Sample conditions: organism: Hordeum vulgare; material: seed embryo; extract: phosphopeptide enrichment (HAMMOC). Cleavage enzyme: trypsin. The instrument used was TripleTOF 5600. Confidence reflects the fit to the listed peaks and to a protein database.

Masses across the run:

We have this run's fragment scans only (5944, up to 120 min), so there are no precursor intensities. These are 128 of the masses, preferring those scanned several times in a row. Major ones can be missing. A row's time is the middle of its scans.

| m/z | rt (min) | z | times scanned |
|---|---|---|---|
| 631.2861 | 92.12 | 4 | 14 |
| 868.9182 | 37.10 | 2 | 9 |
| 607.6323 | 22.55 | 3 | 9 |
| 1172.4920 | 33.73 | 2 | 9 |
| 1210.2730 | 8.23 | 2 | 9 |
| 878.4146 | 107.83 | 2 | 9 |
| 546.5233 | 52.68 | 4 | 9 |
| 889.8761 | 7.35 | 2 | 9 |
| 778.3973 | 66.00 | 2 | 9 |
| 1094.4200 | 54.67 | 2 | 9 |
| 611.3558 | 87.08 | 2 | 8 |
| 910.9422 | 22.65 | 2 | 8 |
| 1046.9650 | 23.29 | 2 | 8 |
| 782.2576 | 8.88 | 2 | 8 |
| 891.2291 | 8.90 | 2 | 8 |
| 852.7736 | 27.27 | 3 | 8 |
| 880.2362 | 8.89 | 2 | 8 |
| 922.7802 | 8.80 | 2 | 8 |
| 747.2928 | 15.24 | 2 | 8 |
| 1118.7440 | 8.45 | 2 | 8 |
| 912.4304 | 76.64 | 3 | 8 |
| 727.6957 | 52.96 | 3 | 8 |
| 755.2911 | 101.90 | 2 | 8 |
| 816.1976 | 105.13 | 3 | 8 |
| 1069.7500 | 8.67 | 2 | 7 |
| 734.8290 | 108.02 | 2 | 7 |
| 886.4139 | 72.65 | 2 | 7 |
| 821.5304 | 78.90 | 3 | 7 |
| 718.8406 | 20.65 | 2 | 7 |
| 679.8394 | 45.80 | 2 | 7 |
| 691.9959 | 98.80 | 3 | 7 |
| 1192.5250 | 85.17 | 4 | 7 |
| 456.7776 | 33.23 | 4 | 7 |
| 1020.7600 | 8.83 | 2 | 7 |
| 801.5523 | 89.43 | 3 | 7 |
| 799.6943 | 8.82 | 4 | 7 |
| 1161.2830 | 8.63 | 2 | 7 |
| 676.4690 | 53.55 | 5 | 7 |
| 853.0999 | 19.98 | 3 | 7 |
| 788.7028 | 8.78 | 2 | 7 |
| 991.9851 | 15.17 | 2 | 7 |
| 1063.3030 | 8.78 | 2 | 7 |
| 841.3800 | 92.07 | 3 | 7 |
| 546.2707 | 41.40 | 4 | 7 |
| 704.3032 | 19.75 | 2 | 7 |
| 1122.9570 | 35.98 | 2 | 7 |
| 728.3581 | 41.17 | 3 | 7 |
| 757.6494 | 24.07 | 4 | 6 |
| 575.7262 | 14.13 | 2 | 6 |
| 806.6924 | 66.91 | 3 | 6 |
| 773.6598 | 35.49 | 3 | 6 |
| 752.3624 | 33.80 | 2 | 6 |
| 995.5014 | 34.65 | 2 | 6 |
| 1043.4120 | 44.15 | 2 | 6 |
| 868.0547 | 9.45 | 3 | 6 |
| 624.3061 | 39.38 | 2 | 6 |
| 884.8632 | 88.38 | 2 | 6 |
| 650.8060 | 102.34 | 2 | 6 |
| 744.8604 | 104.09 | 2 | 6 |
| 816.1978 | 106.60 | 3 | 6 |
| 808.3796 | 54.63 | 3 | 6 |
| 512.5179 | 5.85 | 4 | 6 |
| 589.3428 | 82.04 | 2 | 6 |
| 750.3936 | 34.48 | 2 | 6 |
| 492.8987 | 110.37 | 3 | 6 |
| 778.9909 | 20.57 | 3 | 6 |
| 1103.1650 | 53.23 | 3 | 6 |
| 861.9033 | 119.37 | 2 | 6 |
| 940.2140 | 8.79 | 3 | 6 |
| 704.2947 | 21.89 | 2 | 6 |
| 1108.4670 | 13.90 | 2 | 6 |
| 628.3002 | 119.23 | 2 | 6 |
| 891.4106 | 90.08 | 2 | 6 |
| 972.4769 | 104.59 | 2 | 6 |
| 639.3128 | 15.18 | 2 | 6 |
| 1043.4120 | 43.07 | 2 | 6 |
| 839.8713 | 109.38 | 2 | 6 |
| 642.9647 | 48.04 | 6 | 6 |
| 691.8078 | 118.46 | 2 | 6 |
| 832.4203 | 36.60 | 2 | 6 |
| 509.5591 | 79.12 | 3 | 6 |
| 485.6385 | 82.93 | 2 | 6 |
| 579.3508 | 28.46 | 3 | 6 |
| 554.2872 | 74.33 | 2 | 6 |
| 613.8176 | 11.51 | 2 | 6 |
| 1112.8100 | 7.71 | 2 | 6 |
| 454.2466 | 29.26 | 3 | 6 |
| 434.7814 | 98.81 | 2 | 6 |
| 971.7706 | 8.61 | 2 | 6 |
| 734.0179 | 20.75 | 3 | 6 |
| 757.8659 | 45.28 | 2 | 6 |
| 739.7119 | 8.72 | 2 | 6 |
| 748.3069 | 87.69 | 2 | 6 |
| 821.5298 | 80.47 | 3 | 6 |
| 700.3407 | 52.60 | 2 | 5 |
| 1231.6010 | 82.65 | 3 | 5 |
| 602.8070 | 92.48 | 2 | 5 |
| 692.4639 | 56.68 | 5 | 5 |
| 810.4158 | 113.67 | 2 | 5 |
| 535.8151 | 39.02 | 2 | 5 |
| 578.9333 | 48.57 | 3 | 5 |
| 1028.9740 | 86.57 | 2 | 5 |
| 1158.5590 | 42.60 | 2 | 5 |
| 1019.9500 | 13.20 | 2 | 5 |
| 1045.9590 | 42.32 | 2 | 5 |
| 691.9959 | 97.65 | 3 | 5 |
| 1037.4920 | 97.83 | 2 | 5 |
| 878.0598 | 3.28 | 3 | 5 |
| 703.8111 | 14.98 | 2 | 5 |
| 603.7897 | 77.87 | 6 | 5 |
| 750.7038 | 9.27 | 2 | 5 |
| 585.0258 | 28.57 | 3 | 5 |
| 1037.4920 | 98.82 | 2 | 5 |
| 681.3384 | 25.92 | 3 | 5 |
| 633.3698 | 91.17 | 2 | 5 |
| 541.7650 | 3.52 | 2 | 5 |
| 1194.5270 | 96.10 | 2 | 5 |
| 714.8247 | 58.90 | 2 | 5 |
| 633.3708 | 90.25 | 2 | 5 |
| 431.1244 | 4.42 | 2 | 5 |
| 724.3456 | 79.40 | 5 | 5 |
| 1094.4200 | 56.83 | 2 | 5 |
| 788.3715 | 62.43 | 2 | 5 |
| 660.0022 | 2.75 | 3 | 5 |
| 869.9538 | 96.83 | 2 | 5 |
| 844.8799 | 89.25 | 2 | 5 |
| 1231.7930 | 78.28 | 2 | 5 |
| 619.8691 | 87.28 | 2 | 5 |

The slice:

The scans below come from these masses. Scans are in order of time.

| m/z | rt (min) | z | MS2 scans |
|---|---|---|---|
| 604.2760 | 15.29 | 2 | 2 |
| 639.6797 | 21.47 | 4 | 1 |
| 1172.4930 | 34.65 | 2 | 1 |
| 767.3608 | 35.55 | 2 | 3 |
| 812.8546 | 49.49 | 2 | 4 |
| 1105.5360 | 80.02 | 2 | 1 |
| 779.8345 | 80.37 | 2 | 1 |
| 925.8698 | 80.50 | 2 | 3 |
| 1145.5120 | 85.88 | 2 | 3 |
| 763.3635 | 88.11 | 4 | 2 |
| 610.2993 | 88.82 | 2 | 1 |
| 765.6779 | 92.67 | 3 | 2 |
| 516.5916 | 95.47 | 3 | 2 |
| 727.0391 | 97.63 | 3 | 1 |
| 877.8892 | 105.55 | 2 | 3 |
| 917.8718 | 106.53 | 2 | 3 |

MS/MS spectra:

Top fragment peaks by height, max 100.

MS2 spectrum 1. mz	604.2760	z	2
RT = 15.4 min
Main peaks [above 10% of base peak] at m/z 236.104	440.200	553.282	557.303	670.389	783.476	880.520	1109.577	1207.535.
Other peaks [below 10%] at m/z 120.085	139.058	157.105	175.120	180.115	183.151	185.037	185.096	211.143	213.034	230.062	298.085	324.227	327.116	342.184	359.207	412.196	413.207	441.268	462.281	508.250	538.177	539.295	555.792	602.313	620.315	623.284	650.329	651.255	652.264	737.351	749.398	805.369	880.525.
Fragment annotation: 175.120 y1, 183.151 int(PL-28), 211.143 int(PL), 230.062 b2-98, 324.227 int(PLL), 327.116 b3-98, 342.184 y3-17, 359.207 y3, 440.200 b4-98, 538.177 b4, 539.295 y5-18, 553.282 b5-98, 557.303 y5, 650.329 b6-98, 651.255 b5, 670.389 y6, 783.476 y7, 880.525 y8
Likeliest peptide: S(ph)C(cam)PLLPTPSR
Certainty: 90%
Next best: -

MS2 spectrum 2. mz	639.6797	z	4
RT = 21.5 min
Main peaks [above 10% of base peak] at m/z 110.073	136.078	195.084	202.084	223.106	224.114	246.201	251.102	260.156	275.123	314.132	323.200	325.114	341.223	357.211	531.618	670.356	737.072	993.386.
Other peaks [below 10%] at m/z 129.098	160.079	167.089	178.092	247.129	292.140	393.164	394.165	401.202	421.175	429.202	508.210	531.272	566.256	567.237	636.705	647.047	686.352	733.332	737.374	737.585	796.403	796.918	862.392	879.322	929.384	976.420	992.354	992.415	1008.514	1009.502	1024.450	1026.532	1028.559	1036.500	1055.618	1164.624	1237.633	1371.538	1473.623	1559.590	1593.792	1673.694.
Fragment annotation: -
Likeliest peptide: no reliable match

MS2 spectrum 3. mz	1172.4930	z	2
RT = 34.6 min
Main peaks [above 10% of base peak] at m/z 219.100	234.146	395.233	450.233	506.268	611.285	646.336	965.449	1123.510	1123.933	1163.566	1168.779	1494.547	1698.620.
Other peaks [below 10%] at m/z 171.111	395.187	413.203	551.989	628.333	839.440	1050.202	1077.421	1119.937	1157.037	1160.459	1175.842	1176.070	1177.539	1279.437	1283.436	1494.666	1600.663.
Fragment annotation: 234.146 y2, 413.203 int(PVES), 506.268 b5-98, 628.333 y6-18, 646.336 y6, 965.449 y9, 1123.510 p-98^2, 1494.547 b13, 1600.663 b15-98, 1698.620 b15
Likeliest peptide: T(ph)PPVESVESEDEDGFPVSESK
Certainty: 35%
Next best: TPPVESVES(ph)EDEDGFPVSESK, probability 35%; TPPVES(ph)VESEDEDGFPVSESK, probability 20%

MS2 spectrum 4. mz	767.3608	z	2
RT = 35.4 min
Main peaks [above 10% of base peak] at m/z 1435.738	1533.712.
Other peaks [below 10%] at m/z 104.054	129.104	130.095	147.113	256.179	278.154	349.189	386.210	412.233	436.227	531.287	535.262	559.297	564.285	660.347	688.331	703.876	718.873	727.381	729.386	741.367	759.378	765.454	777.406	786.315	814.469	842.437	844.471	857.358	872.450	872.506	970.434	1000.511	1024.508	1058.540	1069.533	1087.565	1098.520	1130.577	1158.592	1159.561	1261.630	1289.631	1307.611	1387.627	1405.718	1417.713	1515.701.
Fragment annotation: 104.054 immonium M, 129.104 y1-18, 147.113 y1, 256.179 b2, 278.154 y2, 349.189 y3, 412.233 b4-98, 436.227 y4, 559.297 b5-98, 564.285 y5, 660.347 y6-17, 688.331 b6-98, 759.378 b7-98, 786.315 b6, 857.358 b7, 872.450 b8-98, 970.434 b8, 1000.511 b9-98, 1024.508 y9, 1087.565 b10-98, 1098.520 b9, 1158.592 b11-98, 1289.631 b12-98, 1387.627 b12, 1533.712 p
Likeliest peptide: RVSS(ph)FEALQSAMK
Certainty: 55%
Next best: RVS(ph)SFEALQSAMK, probability 40%

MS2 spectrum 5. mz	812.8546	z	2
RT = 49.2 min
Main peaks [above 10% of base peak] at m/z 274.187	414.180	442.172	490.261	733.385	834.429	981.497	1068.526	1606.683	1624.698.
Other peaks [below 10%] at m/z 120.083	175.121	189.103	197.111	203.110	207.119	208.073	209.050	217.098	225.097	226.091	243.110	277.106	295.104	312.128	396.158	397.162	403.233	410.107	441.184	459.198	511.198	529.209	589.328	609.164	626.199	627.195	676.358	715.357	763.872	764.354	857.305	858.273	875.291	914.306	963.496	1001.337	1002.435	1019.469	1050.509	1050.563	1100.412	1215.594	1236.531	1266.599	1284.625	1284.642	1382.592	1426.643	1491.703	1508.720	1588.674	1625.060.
Fragment annotation: 120.083 immonium F, 175.121 y1, 225.097 b2-18, 243.110 b2, 274.187 y2, 312.128 b3-98, 403.233 y3, 410.107 b3, 459.198 b4-98, 490.261 y4, 589.328 y5, 626.199 b5-18, 676.358 y6, 733.385 y7, 763.872 p-98^2, 834.429 y8, 875.291 b7-17, 963.496 y9-18, 981.497 y9, 1050.509 y10-18, 1068.526 y10, 1215.594 y11, 1284.625 y12-98, 1382.592 y12, 1624.698 p
Likeliest peptide: QNS(ph)FSFTGSVSEVR
Certainty: 99%
Next best: -

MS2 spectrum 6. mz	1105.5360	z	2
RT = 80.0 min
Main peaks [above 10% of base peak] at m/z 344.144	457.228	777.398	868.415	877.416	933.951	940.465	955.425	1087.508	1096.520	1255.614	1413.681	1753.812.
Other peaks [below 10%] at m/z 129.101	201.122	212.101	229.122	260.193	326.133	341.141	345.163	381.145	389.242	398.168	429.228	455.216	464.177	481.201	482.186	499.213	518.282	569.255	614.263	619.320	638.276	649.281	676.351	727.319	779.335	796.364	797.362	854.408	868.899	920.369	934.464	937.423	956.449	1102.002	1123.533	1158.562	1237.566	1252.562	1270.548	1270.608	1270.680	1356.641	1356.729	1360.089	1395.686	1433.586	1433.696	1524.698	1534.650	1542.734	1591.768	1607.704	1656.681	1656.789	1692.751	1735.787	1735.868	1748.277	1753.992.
Fragment annotation: 129.101 y1-18, 201.122 a2, 212.101 int(PN), 229.122 b2, 260.193 y2, 326.133 b3-18, 344.144 b3, 389.242 y3, 398.168 int(PNEG), 457.228 b4, 499.213 int(PNEGT), 518.282 y4, 619.320 y5, 676.351 y6, 777.398 y7, 797.362 b7, 868.415 y16-18^2, 868.899 y16-17^2, 877.416 y16^2, 933.951 y17^2, 937.423 b9-18, 940.465 y8, 955.425 b9, 1096.520 p-18^2, 1123.533 b11, 1158.562 y10, 1252.562 b12-18, 1255.614 y11, 1270.608 b12, 1395.686 y13-18, 1413.681 y13, 1524.698 y14-18, 1542.734 y14, 1656.789 y15, 1692.751 b16, 1735.787 y16-18, 1753.812 y16
Likeliest peptide: DLDLPNEGTPAFYTGTEELK
Certainty: 90%
Next best: -

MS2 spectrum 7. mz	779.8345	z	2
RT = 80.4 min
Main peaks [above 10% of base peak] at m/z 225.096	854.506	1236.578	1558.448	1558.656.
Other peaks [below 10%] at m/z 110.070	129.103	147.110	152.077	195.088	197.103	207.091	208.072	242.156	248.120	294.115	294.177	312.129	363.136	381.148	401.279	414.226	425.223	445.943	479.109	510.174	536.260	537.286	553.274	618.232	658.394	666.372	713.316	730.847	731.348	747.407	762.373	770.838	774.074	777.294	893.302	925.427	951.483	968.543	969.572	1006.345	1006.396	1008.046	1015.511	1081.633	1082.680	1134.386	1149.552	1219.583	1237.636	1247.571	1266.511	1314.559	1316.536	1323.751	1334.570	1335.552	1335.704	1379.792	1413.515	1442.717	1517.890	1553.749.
Fragment annotation: 110.070 immonium H, 129.103 y1-18, 197.103 a2, 207.091 b2-18, 225.096 b2, 294.115 b3-18, 294.177 y2, 312.129 b3, 381.148 b4-98, 425.223 y3, 536.260 y4-17, 553.274 y4, 666.372 y5, 730.847 p-98^2, 731.348 p-98^2 13C, 770.838 p-18^2, 893.302 b8, 951.483 y8, 1006.396 b9, 1149.552 y10-98, 1236.578 y11-98, 1314.559 b12-98, 1316.536 y11-18, 1334.570 y11, 1558.656 p
Likeliest peptide: SHSS(ph)EGDLLQMFK
Certainty: 95%
Next best: -

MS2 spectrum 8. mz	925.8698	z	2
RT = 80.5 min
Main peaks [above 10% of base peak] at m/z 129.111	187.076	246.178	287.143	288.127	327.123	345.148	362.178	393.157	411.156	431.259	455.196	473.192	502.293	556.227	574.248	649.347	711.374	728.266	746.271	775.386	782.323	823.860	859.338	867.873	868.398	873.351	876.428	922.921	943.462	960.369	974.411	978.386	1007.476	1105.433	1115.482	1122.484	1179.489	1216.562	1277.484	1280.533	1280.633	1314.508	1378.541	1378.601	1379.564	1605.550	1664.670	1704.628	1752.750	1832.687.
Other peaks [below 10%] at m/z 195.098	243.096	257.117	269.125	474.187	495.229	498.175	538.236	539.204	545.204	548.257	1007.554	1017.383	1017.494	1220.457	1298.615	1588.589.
Fragment annotation: 246.178 y2, 431.259 y4, 455.196 b5-18, 473.192 b5, 502.293 y5, 556.227 b6-18, 574.248 b6, 775.386 y8-98, 782.323 y15^2, 859.338 b9-18, 873.351 y8, 876.428 y9-98, 960.369 b10-18, 974.411 y9, 978.386 b10, 1007.476 y10-98, 1017.383 b11-18, 1105.433 y10, 1122.484 y11-98, 1220.457 y11, 1277.484 y12, 1378.541 y13, 1605.550 b16, 1664.670 y16, 1704.628 b17
Likeliest peptide: DATGQTGDMTGS(ph)M(ox)AGQVK
Certainty: 99%
Next best: -

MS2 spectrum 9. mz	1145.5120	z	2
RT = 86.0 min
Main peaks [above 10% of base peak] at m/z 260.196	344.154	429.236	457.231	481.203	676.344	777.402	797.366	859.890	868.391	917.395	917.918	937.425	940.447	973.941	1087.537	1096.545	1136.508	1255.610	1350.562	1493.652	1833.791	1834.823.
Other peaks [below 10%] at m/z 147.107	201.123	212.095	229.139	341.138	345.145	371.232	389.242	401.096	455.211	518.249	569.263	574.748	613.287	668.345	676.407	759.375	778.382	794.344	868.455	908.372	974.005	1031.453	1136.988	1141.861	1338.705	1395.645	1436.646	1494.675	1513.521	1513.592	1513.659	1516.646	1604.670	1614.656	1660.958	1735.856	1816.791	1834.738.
Compared with scan 6, the neutral mass is about 79.95 Da heavier. Recurring here: scan 6's b4, b7, y2, y3, y6, y7, y8 and y11. Shifted by that mass, divided by the ion's charge: scan 6's b12 to 1350.562, y13 to 1493.652, y16 to 1833.791, y16^2 to 917.395, y17^2 to 973.941.
Fragment annotation: 201.123 a2, 260.196 y2, 371.232 y3-18, 389.242 y3, 429.236 a4, 457.231 b4, 676.344 y6, 759.375 y7-18, 777.402 y7, 797.366 b7, 917.395 y16^2, 937.425 b9-98, 940.447 y8, 973.941 y17^2, 1031.453 y18^2, 1087.537 y9, 1136.508 p-18^2, 1136.988 p-17^2, 1255.610 y11, 1350.562 b12, 1436.646 y12, 1493.652 y13, 1604.670 y14-18, 1614.656 b14, 1816.791 y16-17, 1833.791 y16
Likeliest peptide: DLDLPNEGT(ph)PAFYTGTEELK
Certainty: 99%
Next best: -

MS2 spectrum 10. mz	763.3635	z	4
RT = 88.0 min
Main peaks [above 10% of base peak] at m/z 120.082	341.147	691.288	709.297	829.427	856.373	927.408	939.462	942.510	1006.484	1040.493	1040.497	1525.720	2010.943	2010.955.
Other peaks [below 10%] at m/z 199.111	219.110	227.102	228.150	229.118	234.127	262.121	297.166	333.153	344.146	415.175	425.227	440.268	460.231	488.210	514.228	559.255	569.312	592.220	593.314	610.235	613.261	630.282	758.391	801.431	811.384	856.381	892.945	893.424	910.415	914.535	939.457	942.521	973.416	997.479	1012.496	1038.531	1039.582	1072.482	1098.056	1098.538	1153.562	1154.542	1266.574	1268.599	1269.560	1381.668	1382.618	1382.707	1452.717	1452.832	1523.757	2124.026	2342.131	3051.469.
Fragment annotation: 120.082 immonium F, 227.102 int(PE), 229.118 int(LD), 297.166 b3-98, 333.153 int(NFA), 341.147 int(PEN), 344.146 int(LDD), 425.227 b4-98, 440.268 y3, 488.210 int(PENF), 559.255 int(PENFA), 569.312 y4, 592.220 b5-18, 610.235 b5, 691.288 b6-18, 709.297 b6, 758.391 b7-98, 829.427 b8-98, 856.373 b7, 892.945 y16^2, 927.408 b8, 939.462 y8, 942.521 b9-98, 997.479 y18-17^2, 1012.496 a9, 1038.531 y9, 1039.582 b10-98, 1040.493 b9, 1098.056 y20^2, 1153.562 y10, 1266.574 b11, 1268.599 y11, 1381.668 y12, 1452.717 y13, 1523.757 y14, 1525.720 p^2, 2010.955 y18, 2124.026 y19, 2342.131 y21
Likeliest peptide: RAS(ph)QSVFALPENFAALDDVPASDEHRK
Certainty: 99%
Next best: -

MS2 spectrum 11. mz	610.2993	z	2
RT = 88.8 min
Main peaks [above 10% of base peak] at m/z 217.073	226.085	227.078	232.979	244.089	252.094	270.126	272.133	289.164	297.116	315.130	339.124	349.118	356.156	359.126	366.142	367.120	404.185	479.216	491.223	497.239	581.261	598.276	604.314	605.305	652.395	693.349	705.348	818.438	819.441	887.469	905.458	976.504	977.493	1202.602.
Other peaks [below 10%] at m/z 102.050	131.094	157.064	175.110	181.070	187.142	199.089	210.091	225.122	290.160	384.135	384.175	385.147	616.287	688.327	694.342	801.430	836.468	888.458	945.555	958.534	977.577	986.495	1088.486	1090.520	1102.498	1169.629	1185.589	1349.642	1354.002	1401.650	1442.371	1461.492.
Fragment annotation: 226.085 b2-18, 244.089 b2, 272.133 y2-17, 289.164 y2, 297.116 b3-18, 315.130 b3, 404.185 y3, 491.223 y4, 497.239 b5-18, 598.276 b6-18, 604.314 y5, 616.287 b6, 688.327 y6-17, 705.348 y6, 818.438 y7, 887.469 y8-18, 888.458 y8-17, 905.458 y8, 976.504 y9
Likeliest peptide: ENASLTISDNR
Certainty: 99%
Next best: -

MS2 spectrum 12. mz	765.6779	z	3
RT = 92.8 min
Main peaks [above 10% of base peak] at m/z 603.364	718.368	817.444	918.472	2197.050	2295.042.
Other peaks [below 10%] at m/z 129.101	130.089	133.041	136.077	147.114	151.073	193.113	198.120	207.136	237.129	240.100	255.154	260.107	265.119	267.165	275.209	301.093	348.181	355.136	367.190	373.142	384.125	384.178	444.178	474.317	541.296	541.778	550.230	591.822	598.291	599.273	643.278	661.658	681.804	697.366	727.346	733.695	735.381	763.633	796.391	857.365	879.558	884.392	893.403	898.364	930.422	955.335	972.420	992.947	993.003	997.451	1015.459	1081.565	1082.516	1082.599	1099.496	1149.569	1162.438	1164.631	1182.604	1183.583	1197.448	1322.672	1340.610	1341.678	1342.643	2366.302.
Fragment annotation: 129.101 y1-18, 130.089 y1-17, 136.077 immonium Y, 147.114 y1, 275.209 y2, 598.291 b6-98, 718.368 y6, 817.444 y7, 893.403 y16^2, 918.472 y8, 1015.459 b10-98, 1081.565 y9, 1182.604 y10, 1197.448 b11-17, 1322.672 y12-18, 2295.042 p
Likeliest peptide: VDS(ph)KGEVC(cam)GTTYTVDEQAKK
Certainty: 45%
Next best: VDSKGEVC(cam)GT(ph)TYTVDEQAKK, probability 40%; another sequence or form, probability 15%

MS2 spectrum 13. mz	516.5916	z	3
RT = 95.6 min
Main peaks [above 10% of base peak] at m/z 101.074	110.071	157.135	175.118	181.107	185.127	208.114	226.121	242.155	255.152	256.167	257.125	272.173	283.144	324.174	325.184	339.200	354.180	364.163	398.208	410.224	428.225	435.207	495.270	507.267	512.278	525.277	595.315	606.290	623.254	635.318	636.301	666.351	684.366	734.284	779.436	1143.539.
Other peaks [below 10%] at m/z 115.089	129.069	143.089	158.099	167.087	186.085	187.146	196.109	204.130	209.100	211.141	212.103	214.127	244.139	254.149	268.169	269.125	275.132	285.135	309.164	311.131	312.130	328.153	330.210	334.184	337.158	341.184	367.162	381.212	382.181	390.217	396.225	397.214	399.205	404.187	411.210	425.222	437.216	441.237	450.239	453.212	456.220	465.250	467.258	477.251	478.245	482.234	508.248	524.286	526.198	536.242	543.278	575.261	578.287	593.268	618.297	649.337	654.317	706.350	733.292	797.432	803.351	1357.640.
Fragment annotation: 157.135 a2, 175.118 y1, 185.127 b2, 256.167 b3, 257.125 int(AGQ), 272.173 y2, 312.130 y5^2, 339.200 int(IQP), 367.162 y6-18^2, 428.225 y4-98, 512.278 b6, 525.277 y5-98, 526.198 y4, 618.297 y11^2, 623.254 y5, 666.351 b8-18, 684.366 b8, 733.292 y6-18, 734.284 y6-17, 779.436 b9-18
Likeliest peptide: LAAGQAATIQPSS(ph)PR
Certainty: 90%
Next best: LAAGQAATIQPS(ph)SPR, probability 10%

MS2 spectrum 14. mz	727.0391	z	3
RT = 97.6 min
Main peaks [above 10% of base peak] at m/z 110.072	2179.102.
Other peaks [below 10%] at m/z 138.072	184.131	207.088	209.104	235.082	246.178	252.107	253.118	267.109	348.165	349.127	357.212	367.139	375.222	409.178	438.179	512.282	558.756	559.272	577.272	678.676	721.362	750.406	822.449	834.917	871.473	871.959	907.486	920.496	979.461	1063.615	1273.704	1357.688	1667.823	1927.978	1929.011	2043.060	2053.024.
Fragment annotation: 110.072 immonium H, 235.082 b2-17, 246.178 y2, 252.107 b2, 349.127 b3-18, 357.212 y3-18, 367.139 b3, 375.222 y3, 438.179 b4, 512.282 y4, 558.756 b11^2, 577.272 int(PAAAHE), 721.362 p-17^3, 822.449 y8, 871.473 y18^2, 1667.823 b18, 1927.978 y20, 2179.102 p
Likeliest peptide: HNDAPGVRPGDLGAPAAAHEVK
Certainty: 90%
Next best: -

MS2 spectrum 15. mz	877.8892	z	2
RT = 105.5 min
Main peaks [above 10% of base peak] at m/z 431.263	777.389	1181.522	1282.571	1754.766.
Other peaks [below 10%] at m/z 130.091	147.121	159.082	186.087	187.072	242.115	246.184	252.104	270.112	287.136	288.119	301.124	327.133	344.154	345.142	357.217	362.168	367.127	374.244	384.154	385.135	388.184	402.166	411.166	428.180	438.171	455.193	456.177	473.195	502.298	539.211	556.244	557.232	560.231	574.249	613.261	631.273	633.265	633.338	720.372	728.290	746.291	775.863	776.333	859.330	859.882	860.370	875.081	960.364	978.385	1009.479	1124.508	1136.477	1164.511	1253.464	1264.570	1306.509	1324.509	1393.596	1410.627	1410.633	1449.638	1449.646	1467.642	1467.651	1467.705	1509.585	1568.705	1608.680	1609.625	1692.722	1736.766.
Relative to scan 8, the neutral mass is about 95.96 Da lighter. The peaks in common include scan 8's b5, b6, b10, y2, y4 and y5. Shifted by that mass: scan 8's b16 to 1509.585, b17 to 1608.680, y8 to 777.389, y10 to 1009.479, y11 to 1124.508.
Fragment annotation: 186.087 int(GQ), 187.072 b2, 246.184 y2, 270.112 b3-18, 287.136 int(TGQ), 288.119 b3, 327.133 b4-18, 344.154 int(GQTG), 345.142 b4, 357.217 y3-17, 374.244 y3, 388.184 int(TGQT), 431.263 y4, 455.193 b5-18, 456.177 b5-17, 473.195 b5, 502.298 y5, 556.244 b6-18, 574.249 b6, 613.261 b7-18, 631.273 b7, 633.338 y6, 720.372 y7, 728.290 b8-18, 746.291 b8, 775.863 y16-18^2, 776.333 y16-17^2, 777.389 y8, 859.330 b9-18, 960.364 b10-18, 978.385 b10, 1009.479 y10, 1124.508 y11, 1164.511 y12-17, 1181.522 y12, 1253.464 b13, 1264.570 y13-18, 1282.571 y13, 1306.509 b14-18, 1324.509 b14, 1393.596 y14-17, 1410.633 y14, 1449.646 y15-18, 1467.651 y15, 1509.585 b16, 1568.705 y16, 1608.680 b17, 1754.766 p
Likeliest peptide: DATGQTGDMTGSMAGQVK
Certainty: 99%
Next best: -

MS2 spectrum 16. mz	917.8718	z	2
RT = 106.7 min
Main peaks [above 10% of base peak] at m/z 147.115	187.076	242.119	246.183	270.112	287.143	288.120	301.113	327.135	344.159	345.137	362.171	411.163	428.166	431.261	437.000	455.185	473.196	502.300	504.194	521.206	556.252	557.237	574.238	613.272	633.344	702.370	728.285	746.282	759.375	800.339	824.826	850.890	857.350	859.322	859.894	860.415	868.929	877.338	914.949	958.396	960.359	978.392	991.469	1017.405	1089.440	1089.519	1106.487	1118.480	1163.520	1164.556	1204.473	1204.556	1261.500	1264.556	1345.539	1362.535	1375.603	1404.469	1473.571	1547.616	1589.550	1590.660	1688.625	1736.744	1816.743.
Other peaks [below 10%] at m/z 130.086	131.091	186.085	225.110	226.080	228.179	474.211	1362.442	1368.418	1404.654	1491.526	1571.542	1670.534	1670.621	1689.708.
Relative to scan 8, this peptide measures about 16.00 Da lighter. Shared peaks include that scan's b5, b6, b10, y2, y4 and y5. Shifted by that mass: scan 8's b16 to 1589.550, b17 to 1688.625, y8 to 857.350, y9 to 958.396, y10 to 1089.440.
Fragment annotation: 130.086 y1-17, 147.115 y1, 186.085 int(GQ), 246.183 y2, 270.112 b3-18, 288.120 b3, 327.135 b4-18, 345.137 b4, 431.261 y4, 455.185 b5-18, 473.196 b5, 502.300 y5, 574.238 b6, 633.344 y6, 702.370 y7-98, 728.285 b8-18, 746.282 b8, 759.375 y8-98, 800.339 y7, 824.826 y16^2, 857.350 y8, 859.322 b9-18, 860.415 y9-98, 877.338 b9, 958.396 y9, 960.359 b10-18, 978.392 b10, 991.469 y10-98, 1017.405 b11-18, 1089.440 y10, 1106.487 y11-98, 1163.520 y12-98, 1204.473 y11, 1261.500 y12, 1264.556 y13-98, 1345.539 y13-17, 1362.535 y13, 1404.469 b14, 1473.571 y14-17, 1547.616 y15, 1571.542 b16-18, 1589.550 b16, 1590.660 b17-98, 1670.621 b17-18, 1688.625 b17
Likeliest peptide: DATGQTGDMTGS(ph)MAGQVK
Certainty: 99%
Next best: -

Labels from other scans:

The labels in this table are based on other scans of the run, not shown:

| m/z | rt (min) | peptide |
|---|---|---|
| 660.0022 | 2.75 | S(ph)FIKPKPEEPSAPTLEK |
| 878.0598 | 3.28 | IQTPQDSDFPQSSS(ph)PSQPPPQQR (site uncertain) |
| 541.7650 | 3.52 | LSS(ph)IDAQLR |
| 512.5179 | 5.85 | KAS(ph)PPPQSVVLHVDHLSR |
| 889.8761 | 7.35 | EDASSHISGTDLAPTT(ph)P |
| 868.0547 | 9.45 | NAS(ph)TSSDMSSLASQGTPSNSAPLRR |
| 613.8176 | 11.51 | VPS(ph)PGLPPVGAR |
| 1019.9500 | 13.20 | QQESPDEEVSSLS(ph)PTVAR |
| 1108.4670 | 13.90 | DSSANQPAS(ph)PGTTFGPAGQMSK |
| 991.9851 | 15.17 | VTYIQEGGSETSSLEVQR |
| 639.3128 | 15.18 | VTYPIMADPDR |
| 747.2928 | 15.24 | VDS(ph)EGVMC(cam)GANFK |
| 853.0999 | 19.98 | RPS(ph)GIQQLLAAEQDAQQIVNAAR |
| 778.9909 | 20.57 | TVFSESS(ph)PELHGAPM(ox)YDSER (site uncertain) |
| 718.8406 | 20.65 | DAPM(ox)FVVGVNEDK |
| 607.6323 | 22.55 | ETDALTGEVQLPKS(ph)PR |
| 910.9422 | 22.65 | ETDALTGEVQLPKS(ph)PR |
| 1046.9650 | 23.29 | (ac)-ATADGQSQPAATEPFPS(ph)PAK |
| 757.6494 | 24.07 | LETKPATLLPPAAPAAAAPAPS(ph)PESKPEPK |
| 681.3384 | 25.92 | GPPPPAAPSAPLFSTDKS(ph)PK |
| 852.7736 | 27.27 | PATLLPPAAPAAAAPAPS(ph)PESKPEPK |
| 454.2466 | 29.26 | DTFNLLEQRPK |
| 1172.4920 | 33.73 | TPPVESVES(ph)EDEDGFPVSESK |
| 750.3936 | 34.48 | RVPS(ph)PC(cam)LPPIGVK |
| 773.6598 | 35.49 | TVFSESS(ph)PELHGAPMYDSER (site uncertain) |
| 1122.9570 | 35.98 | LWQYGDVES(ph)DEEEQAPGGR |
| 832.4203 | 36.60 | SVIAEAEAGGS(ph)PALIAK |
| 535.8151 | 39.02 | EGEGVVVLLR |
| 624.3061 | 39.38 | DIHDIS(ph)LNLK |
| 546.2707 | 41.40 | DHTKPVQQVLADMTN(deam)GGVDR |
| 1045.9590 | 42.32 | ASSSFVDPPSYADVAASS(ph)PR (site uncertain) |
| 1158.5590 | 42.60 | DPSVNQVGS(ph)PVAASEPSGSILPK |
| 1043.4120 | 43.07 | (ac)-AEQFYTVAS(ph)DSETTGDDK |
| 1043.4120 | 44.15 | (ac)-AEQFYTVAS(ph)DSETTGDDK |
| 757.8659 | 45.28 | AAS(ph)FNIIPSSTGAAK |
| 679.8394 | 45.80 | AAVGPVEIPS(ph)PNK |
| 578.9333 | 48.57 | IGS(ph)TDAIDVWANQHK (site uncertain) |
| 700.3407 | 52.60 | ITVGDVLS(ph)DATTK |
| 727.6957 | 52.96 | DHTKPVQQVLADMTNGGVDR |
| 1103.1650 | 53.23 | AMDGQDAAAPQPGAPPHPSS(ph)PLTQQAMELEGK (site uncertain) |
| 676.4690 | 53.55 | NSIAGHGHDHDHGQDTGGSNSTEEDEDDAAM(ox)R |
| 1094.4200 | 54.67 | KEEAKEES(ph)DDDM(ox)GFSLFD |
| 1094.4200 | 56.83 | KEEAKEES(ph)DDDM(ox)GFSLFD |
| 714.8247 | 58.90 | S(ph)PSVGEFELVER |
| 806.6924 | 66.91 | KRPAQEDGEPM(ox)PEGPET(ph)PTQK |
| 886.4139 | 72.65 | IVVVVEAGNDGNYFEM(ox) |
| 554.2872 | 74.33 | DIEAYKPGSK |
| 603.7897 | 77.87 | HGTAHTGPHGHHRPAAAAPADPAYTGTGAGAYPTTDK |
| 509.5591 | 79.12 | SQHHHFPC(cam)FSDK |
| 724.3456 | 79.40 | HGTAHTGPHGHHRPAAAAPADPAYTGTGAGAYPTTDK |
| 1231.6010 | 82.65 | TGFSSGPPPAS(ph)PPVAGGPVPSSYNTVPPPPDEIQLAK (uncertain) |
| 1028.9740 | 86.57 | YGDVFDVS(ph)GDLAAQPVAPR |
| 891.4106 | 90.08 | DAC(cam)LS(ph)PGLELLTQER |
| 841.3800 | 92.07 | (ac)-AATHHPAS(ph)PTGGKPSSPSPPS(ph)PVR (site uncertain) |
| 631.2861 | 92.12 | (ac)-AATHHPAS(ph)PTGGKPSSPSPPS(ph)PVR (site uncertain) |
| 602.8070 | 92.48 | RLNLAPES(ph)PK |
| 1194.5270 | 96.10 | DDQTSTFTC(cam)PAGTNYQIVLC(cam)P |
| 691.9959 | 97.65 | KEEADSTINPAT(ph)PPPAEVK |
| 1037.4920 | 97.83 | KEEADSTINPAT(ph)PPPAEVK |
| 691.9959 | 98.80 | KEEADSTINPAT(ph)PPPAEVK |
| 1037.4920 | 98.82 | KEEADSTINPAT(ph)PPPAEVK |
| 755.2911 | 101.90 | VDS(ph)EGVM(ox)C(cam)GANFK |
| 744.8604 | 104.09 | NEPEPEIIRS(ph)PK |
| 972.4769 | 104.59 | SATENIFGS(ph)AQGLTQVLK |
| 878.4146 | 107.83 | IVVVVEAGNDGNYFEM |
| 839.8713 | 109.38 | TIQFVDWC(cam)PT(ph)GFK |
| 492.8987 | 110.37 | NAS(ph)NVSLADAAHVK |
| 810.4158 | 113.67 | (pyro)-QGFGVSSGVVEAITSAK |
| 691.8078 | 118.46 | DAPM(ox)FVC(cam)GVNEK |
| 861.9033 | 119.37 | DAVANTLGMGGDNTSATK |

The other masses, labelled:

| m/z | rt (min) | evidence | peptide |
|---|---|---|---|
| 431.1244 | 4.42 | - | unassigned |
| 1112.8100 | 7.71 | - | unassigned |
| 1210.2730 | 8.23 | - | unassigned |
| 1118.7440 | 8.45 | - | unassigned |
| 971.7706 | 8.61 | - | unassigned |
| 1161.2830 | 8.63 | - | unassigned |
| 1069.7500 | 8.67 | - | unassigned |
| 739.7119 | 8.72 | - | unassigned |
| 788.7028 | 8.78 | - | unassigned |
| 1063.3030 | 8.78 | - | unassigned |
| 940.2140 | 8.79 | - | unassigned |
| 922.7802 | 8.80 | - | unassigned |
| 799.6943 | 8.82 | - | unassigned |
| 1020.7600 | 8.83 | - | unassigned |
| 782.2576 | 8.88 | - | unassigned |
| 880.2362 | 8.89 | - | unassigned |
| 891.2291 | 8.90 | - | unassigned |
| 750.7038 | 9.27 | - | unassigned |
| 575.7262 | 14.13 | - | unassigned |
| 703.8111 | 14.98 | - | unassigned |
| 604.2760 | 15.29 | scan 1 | S(ph)C(cam)PLLPTPSR |
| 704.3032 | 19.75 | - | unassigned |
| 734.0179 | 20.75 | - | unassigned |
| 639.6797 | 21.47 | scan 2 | unassigned |
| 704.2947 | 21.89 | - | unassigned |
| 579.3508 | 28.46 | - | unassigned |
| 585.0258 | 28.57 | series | probably an ethoxylated polymer, one of a series with steps of C2H4O |
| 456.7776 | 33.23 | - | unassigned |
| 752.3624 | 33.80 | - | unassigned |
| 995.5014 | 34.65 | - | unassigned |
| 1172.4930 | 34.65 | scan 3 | T(ph)PPVESVESEDEDGFPVSESK (site uncertain) |
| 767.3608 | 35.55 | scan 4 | RVSS(ph)FEALQSAMK (site uncertain) |
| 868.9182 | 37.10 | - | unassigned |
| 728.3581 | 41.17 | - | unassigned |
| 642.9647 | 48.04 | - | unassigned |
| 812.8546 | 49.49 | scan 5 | QNS(ph)FSFTGSVSEVR |
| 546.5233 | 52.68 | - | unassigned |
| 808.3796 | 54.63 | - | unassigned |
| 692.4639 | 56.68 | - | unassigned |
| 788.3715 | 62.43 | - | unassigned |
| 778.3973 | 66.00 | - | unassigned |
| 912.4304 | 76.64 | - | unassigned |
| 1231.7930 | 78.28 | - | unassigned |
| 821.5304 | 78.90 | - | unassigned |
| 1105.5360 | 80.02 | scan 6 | DLDLPNEGTPAFYTGTEELK |
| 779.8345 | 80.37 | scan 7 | SHSS(ph)EGDLLQMFK |
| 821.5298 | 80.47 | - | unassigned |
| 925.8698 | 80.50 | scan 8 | DATGQTGDMTGS(ph)M(ox)AGQVK |
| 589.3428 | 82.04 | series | probably an ethoxylated polymer, one of a series with steps of C2H4O |
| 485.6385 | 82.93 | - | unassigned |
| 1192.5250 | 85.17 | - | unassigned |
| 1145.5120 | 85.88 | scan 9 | DLDLPNEGT(ph)PAFYTGTEELK |
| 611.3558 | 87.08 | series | probably an ethoxylated polymer, one of a series with steps of C2H4O |
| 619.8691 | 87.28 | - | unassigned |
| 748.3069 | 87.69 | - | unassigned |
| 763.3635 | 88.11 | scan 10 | RAS(ph)QSVFALPENFAALDDVPASDEHRK |
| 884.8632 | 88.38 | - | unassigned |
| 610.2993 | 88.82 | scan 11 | ENASLTISDNR |
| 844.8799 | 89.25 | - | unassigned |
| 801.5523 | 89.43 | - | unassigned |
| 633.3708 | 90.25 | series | probably an ethoxylated polymer, one of a series with steps of C2H4O |
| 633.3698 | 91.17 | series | probably an ethoxylated polymer, one of a series with steps of C2H4O |
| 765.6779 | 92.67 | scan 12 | VDS(ph)KGEVC(cam)GTTYTVDEQAKK (site uncertain) |
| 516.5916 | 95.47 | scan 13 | LAAGQAATIQPSS(ph)PR (site uncertain) |
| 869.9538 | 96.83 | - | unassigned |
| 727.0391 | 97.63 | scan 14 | HNDAPGVRPGDLGAPAAAHEVK |
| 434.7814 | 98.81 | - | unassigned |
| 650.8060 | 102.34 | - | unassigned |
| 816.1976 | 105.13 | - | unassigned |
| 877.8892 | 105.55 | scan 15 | DATGQTGDMTGSMAGQVK |
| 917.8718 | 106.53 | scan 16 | DATGQTGDMTGS(ph)MAGQVK |
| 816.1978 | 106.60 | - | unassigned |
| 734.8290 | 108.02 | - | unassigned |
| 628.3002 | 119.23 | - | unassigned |